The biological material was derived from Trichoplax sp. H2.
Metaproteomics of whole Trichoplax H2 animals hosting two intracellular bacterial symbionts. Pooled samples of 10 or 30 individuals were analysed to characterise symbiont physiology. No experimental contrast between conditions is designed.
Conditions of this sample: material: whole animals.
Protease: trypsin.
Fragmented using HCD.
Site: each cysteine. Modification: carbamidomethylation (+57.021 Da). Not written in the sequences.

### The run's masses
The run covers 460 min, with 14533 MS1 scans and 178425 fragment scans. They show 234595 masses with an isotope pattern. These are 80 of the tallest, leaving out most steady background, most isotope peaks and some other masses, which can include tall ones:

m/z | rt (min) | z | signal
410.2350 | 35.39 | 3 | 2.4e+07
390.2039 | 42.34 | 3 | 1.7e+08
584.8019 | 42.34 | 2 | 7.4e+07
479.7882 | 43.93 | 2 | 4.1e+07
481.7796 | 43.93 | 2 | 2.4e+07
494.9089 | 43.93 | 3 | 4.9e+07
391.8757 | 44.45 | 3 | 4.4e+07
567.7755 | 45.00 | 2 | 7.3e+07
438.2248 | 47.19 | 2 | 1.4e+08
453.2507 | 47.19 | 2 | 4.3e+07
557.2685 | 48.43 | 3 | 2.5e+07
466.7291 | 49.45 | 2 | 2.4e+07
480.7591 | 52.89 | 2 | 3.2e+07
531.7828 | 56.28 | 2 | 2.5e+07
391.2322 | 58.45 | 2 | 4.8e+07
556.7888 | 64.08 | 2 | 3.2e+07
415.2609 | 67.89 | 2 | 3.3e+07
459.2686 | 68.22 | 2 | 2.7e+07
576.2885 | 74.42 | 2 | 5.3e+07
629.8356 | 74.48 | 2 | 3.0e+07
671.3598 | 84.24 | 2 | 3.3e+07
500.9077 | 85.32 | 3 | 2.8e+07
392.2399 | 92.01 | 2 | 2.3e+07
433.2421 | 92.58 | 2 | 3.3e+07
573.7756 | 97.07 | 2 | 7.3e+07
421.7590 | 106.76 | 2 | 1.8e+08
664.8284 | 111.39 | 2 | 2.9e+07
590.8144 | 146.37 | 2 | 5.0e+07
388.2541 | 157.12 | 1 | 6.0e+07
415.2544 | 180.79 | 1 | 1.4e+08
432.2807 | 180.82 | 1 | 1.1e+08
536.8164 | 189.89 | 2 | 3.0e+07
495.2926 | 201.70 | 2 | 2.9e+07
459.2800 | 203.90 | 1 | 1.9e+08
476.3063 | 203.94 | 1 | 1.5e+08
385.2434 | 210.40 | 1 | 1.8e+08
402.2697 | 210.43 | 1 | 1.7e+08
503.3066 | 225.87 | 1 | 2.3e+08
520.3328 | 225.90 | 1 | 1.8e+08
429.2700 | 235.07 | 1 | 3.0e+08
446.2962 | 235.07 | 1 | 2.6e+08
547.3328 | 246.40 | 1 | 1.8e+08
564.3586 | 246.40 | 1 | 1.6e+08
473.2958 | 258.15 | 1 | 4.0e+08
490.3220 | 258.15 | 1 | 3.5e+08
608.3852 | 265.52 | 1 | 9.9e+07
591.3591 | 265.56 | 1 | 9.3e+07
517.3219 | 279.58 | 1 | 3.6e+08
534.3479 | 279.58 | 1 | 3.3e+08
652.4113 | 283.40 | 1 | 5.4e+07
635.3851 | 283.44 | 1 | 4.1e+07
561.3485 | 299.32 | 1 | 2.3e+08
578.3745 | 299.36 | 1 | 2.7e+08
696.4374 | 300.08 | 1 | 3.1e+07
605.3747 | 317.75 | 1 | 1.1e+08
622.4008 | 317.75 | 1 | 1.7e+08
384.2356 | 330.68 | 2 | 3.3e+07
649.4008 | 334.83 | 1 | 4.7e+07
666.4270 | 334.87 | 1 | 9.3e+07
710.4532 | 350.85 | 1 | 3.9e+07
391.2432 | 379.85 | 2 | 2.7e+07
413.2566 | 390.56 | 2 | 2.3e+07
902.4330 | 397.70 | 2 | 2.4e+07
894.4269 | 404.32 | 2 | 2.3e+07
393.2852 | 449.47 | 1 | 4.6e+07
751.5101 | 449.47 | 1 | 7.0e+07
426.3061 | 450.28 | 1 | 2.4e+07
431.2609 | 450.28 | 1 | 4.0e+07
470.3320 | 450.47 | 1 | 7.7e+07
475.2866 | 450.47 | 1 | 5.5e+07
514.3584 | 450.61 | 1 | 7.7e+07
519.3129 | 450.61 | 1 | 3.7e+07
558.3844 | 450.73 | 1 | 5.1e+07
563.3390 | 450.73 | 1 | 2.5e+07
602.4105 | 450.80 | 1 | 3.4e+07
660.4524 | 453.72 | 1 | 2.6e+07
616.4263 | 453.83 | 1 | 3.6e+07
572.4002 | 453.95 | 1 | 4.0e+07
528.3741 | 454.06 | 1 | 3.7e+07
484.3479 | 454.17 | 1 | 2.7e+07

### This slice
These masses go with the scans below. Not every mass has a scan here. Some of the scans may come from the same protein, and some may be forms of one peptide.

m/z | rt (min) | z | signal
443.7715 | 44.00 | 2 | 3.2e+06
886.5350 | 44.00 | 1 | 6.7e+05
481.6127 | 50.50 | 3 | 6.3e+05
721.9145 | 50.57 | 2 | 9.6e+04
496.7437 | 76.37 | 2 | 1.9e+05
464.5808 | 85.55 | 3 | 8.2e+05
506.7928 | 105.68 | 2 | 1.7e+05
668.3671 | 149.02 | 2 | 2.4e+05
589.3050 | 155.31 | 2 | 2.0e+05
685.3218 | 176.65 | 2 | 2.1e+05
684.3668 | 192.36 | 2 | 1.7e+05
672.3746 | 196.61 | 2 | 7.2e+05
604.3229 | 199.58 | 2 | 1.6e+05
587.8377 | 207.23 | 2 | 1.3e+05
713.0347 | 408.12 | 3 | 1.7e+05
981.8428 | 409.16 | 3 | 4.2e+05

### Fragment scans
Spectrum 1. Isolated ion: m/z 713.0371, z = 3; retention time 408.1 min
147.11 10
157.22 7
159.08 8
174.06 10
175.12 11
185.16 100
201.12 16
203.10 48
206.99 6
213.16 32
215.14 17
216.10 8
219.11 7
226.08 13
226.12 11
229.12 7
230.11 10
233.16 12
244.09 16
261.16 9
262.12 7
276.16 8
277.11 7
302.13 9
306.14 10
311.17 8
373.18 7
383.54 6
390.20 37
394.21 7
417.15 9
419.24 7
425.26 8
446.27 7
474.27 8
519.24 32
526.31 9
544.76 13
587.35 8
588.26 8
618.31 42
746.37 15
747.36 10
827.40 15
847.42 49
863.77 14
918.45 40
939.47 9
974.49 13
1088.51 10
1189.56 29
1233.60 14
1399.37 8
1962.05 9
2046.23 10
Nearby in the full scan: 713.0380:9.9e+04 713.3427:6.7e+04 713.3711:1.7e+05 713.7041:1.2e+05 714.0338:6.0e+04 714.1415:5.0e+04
Peptide: IVGGFISMVSDLATQVENEK
Confidence: 0.90
Protein: Intraflagellar transport protein 20 homolog (TRIADDRAFT_57229, B3RYV5, Trichoplax adhaerens)
Fragment assignments: 147.11 -> y1, 185.16 -> a2, 201.12 -> internal-IS, 213.16 -> b2, 216.10 -> internal-EN-CO, 226.08 -> internal-EN-H2O, 229.12 -> internal-DL, 230.11 -> internal-TQ, 233.16 -> internal-FI-CO, 244.09 -> internal-EN, 261.16 -> internal-FI, 262.12 -> internal-GGF, 276.16 -> y2, 302.13 -> internal-VSD, 373.18 -> y3-NH3, 390.20 -> y3, 446.27 -> a5, 474.27 -> b5, 519.24 -> y4, 587.35 -> b6, 618.31 -> y5, 746.37 -> y6, 847.42 -> y7, 918.45 -> y8, 1233.60 -> y11

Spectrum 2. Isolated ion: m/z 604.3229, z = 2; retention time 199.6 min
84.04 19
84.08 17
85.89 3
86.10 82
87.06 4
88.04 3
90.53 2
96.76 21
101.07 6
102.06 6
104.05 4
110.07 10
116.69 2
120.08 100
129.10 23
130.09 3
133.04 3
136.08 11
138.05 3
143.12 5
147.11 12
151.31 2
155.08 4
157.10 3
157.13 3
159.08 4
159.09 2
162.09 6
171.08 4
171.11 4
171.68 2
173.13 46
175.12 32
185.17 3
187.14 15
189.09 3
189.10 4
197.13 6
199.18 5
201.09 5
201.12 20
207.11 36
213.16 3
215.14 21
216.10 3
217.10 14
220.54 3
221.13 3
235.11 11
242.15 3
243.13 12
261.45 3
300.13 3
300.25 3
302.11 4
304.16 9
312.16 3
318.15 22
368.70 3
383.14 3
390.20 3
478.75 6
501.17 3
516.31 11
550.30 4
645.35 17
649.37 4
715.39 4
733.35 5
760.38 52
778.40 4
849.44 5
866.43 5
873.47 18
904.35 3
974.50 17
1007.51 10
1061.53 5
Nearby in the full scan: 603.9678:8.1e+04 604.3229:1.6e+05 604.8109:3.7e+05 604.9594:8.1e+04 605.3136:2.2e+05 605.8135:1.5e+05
Peptide: SLGTAEVIFDR
Confidence: 0.90
Protein: RRM domain-containing protein (TRIADDRAFT_53742, B3RQ16, Trichoplax adhaerens)
Fragment assignments: 84.04 -> immonium E-H2O, 86.10 -> immonium L/I, 88.04 -> immonium D, 102.06 -> immonium E, 120.08 -> immonium F, 173.13 -> a2, 175.12 -> y1, 201.12 -> b2, 550.30 -> y4, 649.37 -> y5, 778.40 -> y6, 849.44 -> y7, 1007.51 -> y9
Probably mixed in: FSTIDEVIER, 2+, precursor 604.81. Ions: 235.11 -> b2, 304.16 -> y2, 516.31 -> y4, 645.35 -> y5, 760.38 -> y6, 873.47 -> y7

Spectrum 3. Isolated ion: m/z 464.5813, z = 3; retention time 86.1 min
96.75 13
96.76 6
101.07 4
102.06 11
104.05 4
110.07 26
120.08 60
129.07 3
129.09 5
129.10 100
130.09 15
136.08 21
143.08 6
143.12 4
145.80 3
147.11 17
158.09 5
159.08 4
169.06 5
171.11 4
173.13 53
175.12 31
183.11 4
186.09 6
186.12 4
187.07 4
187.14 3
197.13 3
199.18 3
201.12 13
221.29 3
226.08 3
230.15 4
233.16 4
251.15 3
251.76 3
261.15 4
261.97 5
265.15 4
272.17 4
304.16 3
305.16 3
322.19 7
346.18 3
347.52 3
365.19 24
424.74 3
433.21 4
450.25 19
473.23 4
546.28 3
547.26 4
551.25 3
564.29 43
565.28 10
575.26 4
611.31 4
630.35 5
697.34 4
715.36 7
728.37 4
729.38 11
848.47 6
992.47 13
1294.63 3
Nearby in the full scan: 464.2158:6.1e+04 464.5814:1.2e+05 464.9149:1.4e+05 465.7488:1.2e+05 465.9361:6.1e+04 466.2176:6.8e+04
Peptide: LGTKGEEINQFR
Confidence: 0.99
Protein: Prefoldin subunit 2 (TRIADDRAFT_19142, B3RIW4, Trichoplax adhaerens)
Fragment assignments: 101.07 -> immonium Q, 102.06 -> immonium E, 120.08 -> immonium F, 143.12 -> a2, 158.09 -> y1-NH3, 171.11 -> b2, 175.12 -> y1, 322.19 -> y2, 450.25 -> y3, 546.28 -> y4-H2O, 547.26 -> y4-NH3, 564.29 -> y4, 715.36 -> b7, 992.47 -> y8

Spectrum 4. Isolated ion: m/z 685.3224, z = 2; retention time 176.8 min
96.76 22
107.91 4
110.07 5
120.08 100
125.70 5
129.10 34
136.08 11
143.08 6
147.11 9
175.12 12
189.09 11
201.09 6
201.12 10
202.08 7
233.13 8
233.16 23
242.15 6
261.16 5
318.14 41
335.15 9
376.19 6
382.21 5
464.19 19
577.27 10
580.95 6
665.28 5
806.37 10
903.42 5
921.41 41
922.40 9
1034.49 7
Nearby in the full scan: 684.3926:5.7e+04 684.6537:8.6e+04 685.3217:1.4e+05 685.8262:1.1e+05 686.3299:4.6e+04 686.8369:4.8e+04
Peptide: STFLDTQLECR
Confidence: 0.99
Protein: Bardet-Biedl syndrome 7 protein homolog (TRIADDRAFT_25051, B3RXC9, Trichoplax adhaerens)
Fragment assignments: 120.08 -> immonium F, 175.12 -> y1, 189.09 -> b2, 233.16 -> internal-FL-CO, 242.15 -> internal-QL, 261.16 -> internal-FL, 318.14 -> b3-H2O, 335.15 -> y2, 376.19 -> internal-FLD, 464.19 -> y3, 577.27 -> y4, 806.37 -> y6, 921.41 -> y7, 1034.49 -> y8

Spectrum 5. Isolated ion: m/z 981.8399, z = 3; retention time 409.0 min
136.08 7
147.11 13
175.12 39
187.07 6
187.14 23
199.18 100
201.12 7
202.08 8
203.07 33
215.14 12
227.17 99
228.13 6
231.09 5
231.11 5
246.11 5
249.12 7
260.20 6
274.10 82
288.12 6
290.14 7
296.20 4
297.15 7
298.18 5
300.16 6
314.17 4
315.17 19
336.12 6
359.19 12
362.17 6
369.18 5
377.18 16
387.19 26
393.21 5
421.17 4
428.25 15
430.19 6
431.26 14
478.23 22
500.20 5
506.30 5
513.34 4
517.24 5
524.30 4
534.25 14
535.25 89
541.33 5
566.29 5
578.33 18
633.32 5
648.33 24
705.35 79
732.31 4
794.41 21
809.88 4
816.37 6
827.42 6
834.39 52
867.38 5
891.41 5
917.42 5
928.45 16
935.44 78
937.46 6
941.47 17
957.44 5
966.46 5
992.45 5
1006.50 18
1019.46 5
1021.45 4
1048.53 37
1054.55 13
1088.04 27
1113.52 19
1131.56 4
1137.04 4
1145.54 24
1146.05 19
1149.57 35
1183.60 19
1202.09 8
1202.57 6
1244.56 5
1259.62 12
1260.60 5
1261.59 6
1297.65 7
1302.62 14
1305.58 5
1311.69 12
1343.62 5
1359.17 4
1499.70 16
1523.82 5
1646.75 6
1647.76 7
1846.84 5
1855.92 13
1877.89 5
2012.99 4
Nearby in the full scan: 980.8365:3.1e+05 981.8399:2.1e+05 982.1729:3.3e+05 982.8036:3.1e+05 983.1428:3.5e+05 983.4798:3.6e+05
Peptide: LLISNLDYGVSDNDIKELFSEFGNLK
Confidence: 0.99
Protein: RRM domain-containing protein (TRIADDRAFT_53742, B3RQ16, Trichoplax adhaerens)
Fragment assignments: 136.08 -> immonium Y, 147.11 -> y1, 199.18 -> a2, 227.17 -> b2, 260.20 -> y2, 297.15 -> internal-ISN-H2O, 315.17 -> internal-ISN, 336.12 -> internal-DYG, 421.17 -> internal-SEFG, 428.25 -> internal-LISN, 430.19 -> internal-SNLD, 431.26 -> y4, 513.34 -> a5, 524.30 -> b5-NH3, 541.33 -> b5, 578.33 -> y5, 794.41 -> y7, 827.42 -> y14^2+, 928.45 -> y16^2+, 941.47 -> y8, 1006.50 -> y18^2+, 1054.55 -> y9, 1088.04 -> y19^2+, 1137.04 -> y20-NH3^2+, 1145.54 -> y20^2+, 1183.60 -> y10, 1202.09 -> y21^2+, 1302.62 -> y23^2+, 1311.69 -> y11, 1359.17 -> y24^2+, 1855.92 -> y16

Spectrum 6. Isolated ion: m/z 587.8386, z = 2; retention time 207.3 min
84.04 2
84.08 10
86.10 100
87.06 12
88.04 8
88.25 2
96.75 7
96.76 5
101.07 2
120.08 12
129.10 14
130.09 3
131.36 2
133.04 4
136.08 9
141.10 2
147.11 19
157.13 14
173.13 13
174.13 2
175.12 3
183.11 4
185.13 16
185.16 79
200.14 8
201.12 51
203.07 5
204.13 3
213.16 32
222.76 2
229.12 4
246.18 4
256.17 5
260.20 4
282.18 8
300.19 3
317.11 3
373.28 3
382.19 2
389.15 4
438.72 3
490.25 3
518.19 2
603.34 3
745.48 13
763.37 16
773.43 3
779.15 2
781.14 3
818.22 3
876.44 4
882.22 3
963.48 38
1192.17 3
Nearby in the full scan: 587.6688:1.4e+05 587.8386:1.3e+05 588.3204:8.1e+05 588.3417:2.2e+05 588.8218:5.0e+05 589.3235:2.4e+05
Peptide: SDNLSTIAILK
Confidence: 0.98
Protein: Bardet-Biedl syndrome 7 protein homolog (TRIADDRAFT_25051, B3RXC9, Trichoplax adhaerens)
Fragment assignments: 84.08 -> immonium K-NH3, 86.10 -> immonium L/I, 87.06 -> immonium N, 88.04 -> immonium D, 129.10 -> y1-H2O, 130.09 -> y1-NH3, 147.11 -> y1, 203.07 -> b2, 260.20 -> y2, 317.11 -> b3, 373.28 -> y3, 745.48 -> y7

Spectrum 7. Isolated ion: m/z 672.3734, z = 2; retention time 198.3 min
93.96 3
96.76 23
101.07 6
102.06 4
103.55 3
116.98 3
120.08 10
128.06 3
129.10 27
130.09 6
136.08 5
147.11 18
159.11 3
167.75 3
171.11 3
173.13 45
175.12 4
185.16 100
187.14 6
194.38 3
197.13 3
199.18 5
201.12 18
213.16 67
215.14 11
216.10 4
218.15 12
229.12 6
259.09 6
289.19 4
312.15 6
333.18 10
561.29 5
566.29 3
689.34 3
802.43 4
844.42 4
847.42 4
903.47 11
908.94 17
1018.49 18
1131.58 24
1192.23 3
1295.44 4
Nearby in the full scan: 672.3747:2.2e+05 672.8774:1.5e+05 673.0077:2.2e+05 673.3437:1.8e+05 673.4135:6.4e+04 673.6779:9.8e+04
Peptide: IVIDTLQEVDAK
Confidence: 0.99
Protein: Prefoldin subunit 2 (TRIADDRAFT_19142, B3RIW4, Trichoplax adhaerens)
Fragment assignments: 101.07 -> immonium Q, 102.06 -> immonium E, 129.10 -> y1-H2O, 130.09 -> y1-NH3, 147.11 -> y1, 185.16 -> a2, 187.14 -> internal-TL-CO, 197.13 -> internal-TL-H2O, 201.12 -> y2-NH3, 213.16 -> b2, 215.14 -> internal-TL, 218.15 -> y2, 229.12 -> internal-ID, 333.18 -> y3, 561.29 -> y5, 566.29 -> y10^2+, 689.34 -> y6, 802.43 -> y7, 903.47 -> y8, 1018.49 -> y9, 1131.58 -> y10

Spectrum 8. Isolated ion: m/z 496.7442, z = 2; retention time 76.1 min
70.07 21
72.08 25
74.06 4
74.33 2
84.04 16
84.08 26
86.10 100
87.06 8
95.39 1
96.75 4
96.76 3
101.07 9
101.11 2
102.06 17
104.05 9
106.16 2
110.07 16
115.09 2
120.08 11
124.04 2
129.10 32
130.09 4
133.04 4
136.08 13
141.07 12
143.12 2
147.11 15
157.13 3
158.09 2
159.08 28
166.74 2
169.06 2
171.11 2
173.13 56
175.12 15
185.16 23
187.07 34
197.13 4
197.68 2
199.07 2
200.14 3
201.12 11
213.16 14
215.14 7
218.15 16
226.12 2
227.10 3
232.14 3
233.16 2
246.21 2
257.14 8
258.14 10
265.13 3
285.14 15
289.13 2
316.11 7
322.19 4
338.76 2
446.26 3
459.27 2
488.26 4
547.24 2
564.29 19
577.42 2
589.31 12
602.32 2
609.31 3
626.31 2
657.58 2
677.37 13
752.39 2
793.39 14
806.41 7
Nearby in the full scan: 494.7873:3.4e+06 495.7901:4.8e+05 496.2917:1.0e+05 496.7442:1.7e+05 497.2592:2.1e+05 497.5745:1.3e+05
Compared with scan 3, the neutral mass is about 399.25 Da lighter. Recurring here: scan 3's y1, y2 and y4. Moved by the same mass: scan 3's b7 to 316.11 (b3 here).
Peptide: GEEINQFR
Confidence: 0.98
Protein: Prefoldin subunit 2 (TRIADDRAFT_19142, B3RIW4, Trichoplax adhaerens)
Fragment assignments: 84.04 -> immonium E-H2O, 86.10 -> immonium L/I, 87.06 -> immonium N, 101.07 -> immonium Q, 102.06 -> immonium E, 120.08 -> immonium F, 158.09 -> y1-NH3, 159.08 -> a2, 169.06 -> b2-H2O, 175.12 -> y1, 187.07 -> b2, 316.11 -> b3, 322.19 -> y2, 564.29 -> y4, 677.37 -> y5, 806.41 -> y6
Probably mixed in: SLGFTGQQR, 2+, precursor 497.26. Ions: 201.12 -> b2, 258.14 -> b3, 488.26 -> y4, 589.31 -> y5, 793.39 -> y7

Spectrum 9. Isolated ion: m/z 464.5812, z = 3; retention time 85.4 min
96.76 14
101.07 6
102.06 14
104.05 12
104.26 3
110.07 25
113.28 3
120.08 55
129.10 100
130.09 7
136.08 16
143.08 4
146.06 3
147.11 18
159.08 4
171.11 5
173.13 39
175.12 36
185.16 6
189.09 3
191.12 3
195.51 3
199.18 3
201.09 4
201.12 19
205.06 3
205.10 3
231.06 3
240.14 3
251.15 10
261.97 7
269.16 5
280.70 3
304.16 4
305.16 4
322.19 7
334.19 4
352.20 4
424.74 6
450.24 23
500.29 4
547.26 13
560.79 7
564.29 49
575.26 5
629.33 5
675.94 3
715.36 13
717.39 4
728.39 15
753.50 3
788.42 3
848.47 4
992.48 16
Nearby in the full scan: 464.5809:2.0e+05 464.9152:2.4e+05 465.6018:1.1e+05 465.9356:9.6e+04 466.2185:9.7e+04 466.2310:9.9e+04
Same precursor as scan 3. Shared peaks include scan 3's b2, b7, y1, y2, y3, y4 and y8.
Peptide: LGTKGEEINQFR
Confidence: 0.99
Protein: Prefoldin subunit 2 (TRIADDRAFT_19142, B3RIW4, Trichoplax adhaerens)
Fragment assignments: 101.07 -> immonium Q, 102.06 -> immonium E, 120.08 -> immonium F, 171.11 -> b2, 175.12 -> y1, 305.16 -> y2-NH3, 322.19 -> y2, 450.24 -> y3, 547.26 -> y4-NH3, 560.79 -> y9^2+, 564.29 -> y4, 715.36 -> b7, 992.48 -> y8

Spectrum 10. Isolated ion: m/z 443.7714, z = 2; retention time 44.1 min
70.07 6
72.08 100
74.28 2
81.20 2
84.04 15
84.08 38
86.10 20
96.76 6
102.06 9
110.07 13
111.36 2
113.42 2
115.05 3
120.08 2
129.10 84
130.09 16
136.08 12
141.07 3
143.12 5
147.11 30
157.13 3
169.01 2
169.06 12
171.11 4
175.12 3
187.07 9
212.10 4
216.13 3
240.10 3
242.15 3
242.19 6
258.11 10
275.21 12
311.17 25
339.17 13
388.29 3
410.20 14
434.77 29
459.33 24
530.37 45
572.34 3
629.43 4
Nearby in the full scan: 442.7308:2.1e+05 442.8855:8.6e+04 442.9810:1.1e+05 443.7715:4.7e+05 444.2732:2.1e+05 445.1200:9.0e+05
Peptide: EGAVAALKK
Confidence: 0.99
Protein: RRM domain-containing protein (TRIADDRAFT_53742, B3RQ16, Trichoplax adhaerens)
Fragment assignments: 72.08 -> immonium V, 84.04 -> immonium E-H2O, 84.08 -> immonium K-NH3, 86.10 -> immonium L/I, 102.06 -> a1, 129.10 -> y1-H2O, 130.09 -> y1-NH3, 143.12 -> internal-AV-CO, 147.11 -> y1, 169.06 -> b2-H2O, 171.11 -> internal-AV, 187.07 -> b2, 240.10 -> b3-H2O, 242.15 -> internal-AVA, 242.19 -> internal-LK, 258.11 -> b3, 275.21 -> y2, 339.17 -> b4-H2O, 388.29 -> y3, 410.20 -> b5-H2O, 434.77 -> p-H2O^2+, 459.33 -> y4, 530.37 -> y5, 629.43 -> y6

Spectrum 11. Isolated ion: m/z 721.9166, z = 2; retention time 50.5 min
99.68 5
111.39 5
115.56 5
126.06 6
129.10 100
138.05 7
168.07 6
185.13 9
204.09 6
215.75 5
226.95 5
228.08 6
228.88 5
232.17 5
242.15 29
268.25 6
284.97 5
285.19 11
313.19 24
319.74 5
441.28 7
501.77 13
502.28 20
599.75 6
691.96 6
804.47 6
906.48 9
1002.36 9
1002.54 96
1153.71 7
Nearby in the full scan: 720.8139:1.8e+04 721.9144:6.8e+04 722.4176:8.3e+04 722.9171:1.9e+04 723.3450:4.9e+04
Peptide: LAGAKPPPTHAINR
Confidence: 0.90
Protein: Solute carrier family 23 member 2 (TRIADDRAFT_64040, B3S071, Trichoplax adhaerens)
Fragment assignments: 185.13 -> b2, 242.15 -> b3, 285.19 -> a4, 313.19 -> b4, 441.28 -> b5, 501.77 -> y9^2+, 1002.54 -> y9

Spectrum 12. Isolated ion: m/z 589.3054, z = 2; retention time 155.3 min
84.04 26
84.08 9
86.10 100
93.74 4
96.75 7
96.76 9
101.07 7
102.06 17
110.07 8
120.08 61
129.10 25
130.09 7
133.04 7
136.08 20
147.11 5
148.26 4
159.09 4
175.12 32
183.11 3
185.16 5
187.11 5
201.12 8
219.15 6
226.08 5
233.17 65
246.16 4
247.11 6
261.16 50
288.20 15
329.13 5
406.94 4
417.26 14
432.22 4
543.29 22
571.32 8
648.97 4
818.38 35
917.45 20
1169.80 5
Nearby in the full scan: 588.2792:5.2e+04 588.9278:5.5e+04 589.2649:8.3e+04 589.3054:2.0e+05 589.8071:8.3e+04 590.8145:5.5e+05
Peptide: IFVSCGPEIR
Confidence: 0.98
Protein: Bardet-Biedl syndrome 7 protein homolog (TRIADDRAFT_25051, B3RXC9, Trichoplax adhaerens)
Fragment assignments: 84.04 -> immonium E-H2O, 86.10 -> immonium L/I, 102.06 -> immonium E, 120.08 -> immonium F, 133.04 -> immonium C(cam), 175.12 -> y1, 187.11 -> internal-VS, 233.17 -> a2, 261.16 -> b2, 288.20 -> y2, 571.32 -> y5, 818.38 -> y7, 917.45 -> y8

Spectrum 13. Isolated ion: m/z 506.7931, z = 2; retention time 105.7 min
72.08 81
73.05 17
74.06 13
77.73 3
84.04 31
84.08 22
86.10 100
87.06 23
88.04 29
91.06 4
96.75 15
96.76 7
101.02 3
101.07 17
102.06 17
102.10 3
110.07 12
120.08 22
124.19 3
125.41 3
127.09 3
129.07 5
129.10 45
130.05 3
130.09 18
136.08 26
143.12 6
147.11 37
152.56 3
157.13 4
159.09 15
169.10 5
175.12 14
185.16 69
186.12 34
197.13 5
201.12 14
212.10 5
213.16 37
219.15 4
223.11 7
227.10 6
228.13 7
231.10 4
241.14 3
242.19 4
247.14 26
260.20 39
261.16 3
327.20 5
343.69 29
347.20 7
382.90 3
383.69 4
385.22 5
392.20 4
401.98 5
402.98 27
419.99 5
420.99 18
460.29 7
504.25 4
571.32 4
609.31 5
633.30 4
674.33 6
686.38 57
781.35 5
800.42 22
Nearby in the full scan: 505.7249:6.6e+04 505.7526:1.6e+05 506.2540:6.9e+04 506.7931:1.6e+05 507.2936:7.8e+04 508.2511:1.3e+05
Peptide: VLNPEIATR
Confidence: 0.95
Protein: Intraflagellar transport protein 20 homolog (TRIADDRAFT_57229, B3RYV5, Trichoplax adhaerens)
Fragment assignments: 72.08 -> immonium V, 74.06 -> immonium T, 84.04 -> immonium E-H2O, 86.10 -> immonium L/I, 87.06 -> immonium N, 102.06 -> immonium E, 175.12 -> y1, 185.16 -> a2, 213.16 -> b2, 327.20 -> b3, 343.69 -> y6^2+, 347.20 -> y3, 392.20 -> y7-NH3^2+, 460.29 -> y4, 571.32 -> y5-H2O, 686.38 -> y6, 800.42 -> y7

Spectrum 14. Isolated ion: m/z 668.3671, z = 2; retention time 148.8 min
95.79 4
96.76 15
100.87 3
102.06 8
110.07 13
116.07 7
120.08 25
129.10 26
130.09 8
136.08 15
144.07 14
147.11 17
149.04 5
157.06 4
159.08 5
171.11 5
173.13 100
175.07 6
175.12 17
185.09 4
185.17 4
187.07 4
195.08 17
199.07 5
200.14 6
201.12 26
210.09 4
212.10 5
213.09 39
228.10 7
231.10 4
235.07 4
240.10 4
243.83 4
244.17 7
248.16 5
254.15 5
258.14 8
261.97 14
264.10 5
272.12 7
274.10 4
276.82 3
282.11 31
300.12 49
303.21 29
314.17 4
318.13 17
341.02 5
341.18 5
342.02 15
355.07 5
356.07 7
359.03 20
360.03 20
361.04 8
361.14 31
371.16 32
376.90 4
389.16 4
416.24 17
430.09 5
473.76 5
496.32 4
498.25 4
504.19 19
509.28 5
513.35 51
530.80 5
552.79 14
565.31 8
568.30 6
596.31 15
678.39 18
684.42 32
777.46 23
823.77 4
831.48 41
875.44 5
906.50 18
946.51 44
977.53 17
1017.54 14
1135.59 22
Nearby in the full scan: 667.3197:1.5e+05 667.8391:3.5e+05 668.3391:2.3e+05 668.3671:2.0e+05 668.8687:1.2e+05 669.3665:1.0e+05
Relative to scan 2, this peptide measures about 128.09 Da heavier. Shared peaks include that scan's b2. Shifted by that mass: scan 2's y1 to 303.21 (y2 here), y4 to 678.39 (y5 here), y5 to 777.46 (y6 here), y6 to 906.50 (y7 here), y7 to 977.53 (y8 here).
Peptide: SLGTAEVIFDRK
Confidence: 0.99
Protein: RRM domain-containing protein (TRIADDRAFT_53742, B3RQ16, Trichoplax adhaerens)
Fragment assignments: 102.06 -> immonium E, 120.08 -> immonium F, 129.10 -> y1-H2O, 130.09 -> y1-NH3, 147.11 -> y1, 173.13 -> a2, 201.12 -> b2, 258.14 -> b3, 303.21 -> y2, 341.18 -> b4-H2O, 565.31 -> y4, 568.30 -> y10^2+, 678.39 -> y5, 777.46 -> y6, 906.50 -> y7, 977.53 -> y8, 1135.59 -> y10

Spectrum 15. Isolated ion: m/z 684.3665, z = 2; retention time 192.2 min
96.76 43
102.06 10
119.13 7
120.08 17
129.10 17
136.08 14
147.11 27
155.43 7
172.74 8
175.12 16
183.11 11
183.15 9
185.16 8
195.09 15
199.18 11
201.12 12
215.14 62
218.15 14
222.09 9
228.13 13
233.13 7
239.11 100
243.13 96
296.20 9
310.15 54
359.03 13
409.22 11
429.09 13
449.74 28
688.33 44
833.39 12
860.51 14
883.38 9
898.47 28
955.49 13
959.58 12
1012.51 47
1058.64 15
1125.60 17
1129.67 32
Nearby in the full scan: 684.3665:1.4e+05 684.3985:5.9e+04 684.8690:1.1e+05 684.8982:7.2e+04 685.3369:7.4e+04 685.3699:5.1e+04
Peptide: LELGGPLGNVQDR
Confidence: 0.99
Protein: Bardet-Biedl syndrome 7 protein homolog (TRIADDRAFT_25051, B3RXC9, Trichoplax adhaerens)
Fragment assignments: 102.06 -> immonium E, 175.12 -> y1, 215.14 -> a2, 228.13 -> internal-LGG, 243.13 -> b2, 449.74 -> y8^2+, 688.33 -> y6, 898.47 -> y8, 955.49 -> y9, 1012.51 -> y10, 1125.60 -> y11
Probably mixed in: THAVVSDLTLLAK, 2+, precursor 684.40. Ions: 147.11 -> y1, 218.15 -> y2, 239.11 -> b2, 310.15 -> b3, 409.22 -> b4, 860.51 -> y8, 959.58 -> y9, 1058.64 -> y10, 1129.67 -> y11

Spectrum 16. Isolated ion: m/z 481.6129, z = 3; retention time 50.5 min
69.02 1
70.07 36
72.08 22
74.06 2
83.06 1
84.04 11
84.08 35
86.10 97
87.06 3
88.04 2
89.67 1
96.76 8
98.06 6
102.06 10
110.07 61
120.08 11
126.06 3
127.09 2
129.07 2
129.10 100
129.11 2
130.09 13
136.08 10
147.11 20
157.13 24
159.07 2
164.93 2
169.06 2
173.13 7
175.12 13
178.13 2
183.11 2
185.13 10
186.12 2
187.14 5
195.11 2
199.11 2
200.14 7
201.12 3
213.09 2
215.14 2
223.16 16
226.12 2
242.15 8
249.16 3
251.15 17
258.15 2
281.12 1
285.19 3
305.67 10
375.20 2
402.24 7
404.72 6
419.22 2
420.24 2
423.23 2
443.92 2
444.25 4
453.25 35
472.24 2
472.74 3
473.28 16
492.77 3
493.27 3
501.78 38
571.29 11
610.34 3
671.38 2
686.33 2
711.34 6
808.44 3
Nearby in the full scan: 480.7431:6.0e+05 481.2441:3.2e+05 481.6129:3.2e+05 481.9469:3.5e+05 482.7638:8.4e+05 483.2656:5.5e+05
Same neutral mass as scan 11, in a different charge state and at about the same time. Recurring here: that scan's b2, b3 and y9^2+.
Peptide: LAGAKPPPTHAINR
Confidence: 0.99
Protein: Solute carrier family 23 member 2 (TRIADDRAFT_64040, B3S071, Trichoplax adhaerens)
Fragment assignments: 70.07 -> immonium P, 74.06 -> immonium T, 84.08 -> immonium K-NH3, 86.10 -> immonium L/I, 87.06 -> immonium N, 110.07 -> immonium H, 129.07 -> internal-AG, 129.11 -> immonium R, 157.13 -> a2, 175.12 -> y1, 185.13 -> b2, 195.11 -> internal-PP, 199.11 -> internal-PT, 200.14 -> internal-AK, 242.15 -> b3, 305.67 -> y5^2+, 402.24 -> y3, 404.72 -> y7^2+, 420.24 -> y12^3+, 443.92 -> y13^3+, 444.25 -> y13^3+ iso1, 453.25 -> y8^2+, 473.28 -> y4, 492.77 -> y9-H2O^2+, 493.27 -> y9-H2O^2+ iso1, 501.78 -> y9^2+, 610.34 -> y5, 808.44 -> y7

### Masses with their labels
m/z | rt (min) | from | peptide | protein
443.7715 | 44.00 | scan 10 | EGAVAALKK | RRM domain-containing protein (B3RQ16)
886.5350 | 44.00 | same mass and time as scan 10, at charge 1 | EGAVAALKK | RRM domain-containing protein (B3RQ16)
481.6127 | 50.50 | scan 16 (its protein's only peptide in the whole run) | LAGAKPPPTHAINR | Solute carrier family 23 member 2 (B3S071) (rests on one peptide)
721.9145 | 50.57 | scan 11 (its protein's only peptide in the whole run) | LAGAKPPPTHAINR | Solute carrier family 23 member 2 (B3S071) (rests on one peptide)
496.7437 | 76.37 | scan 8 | GEEINQFR | Prefoldin subunit 2 (B3RIW4)
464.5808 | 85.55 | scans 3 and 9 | LGTKGEEINQFR | Prefoldin subunit 2 (B3RIW4)
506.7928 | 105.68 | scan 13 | VLNPEIATR | Intraflagellar transport protein 20 homolog (B3RYV5)
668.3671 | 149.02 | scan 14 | SLGTAEVIFDRK | RRM domain-containing protein (B3RQ16)
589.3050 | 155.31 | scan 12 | IFVSCGPEIR | Bardet-Biedl syndrome 7 protein homolog (B3RXC9)
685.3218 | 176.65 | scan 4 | STFLDTQLECR | Bardet-Biedl syndrome 7 protein homolog (B3RXC9)
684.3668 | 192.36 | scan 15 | LELGGPLGNVQDR | Bardet-Biedl syndrome 7 protein homolog (B3RXC9)
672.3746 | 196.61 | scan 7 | IVIDTLQEVDAK | Prefoldin subunit 2 (B3RIW4)
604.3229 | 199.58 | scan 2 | SLGTAEVIFDR | RRM domain-containing protein (B3RQ16)
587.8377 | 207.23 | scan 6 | SDNLSTIAILK | Bardet-Biedl syndrome 7 protein homolog (B3RXC9)
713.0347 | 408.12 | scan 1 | IVGGFISMVSDLATQVENEK | Intraflagellar transport protein 20 homolog (B3RYV5)
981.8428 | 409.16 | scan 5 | LLISNLDYGVSDNDIKELFSEFGNLK | RRM domain-containing protein (B3RQ16)

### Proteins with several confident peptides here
- Scans 1 and 13: 2 peptides of Intraflagellar transport protein 20 homolog (TRIADDRAFT_57229, B3RYV5, Trichoplax adhaerens). These scans cover residues 22-30 and 51-70 of its 133 residues.
- Scans 2, 5, 10 and 14: 4 peptides of RRM domain-containing protein (TRIADDRAFT_53742, B3RQ16, Trichoplax adhaerens). These scans cover residues 92-117 and 129-149 of its 245 residues.
- Scans 3, 7, 8 and 9: 3 peptides of Prefoldin subunit 2 (TRIADDRAFT_19142, B3RIW4, Trichoplax adhaerens). These scans cover residues 46-57 and 98-109 of its 143 residues.
- Scans 4, 6, 12 and 15: 4 peptides of Bardet-Biedl syndrome 7 protein homolog (TRIADDRAFT_25051, B3RXC9, Trichoplax adhaerens). These scans cover residues 69-91, 541-551 and 561-571 of its 708 residues.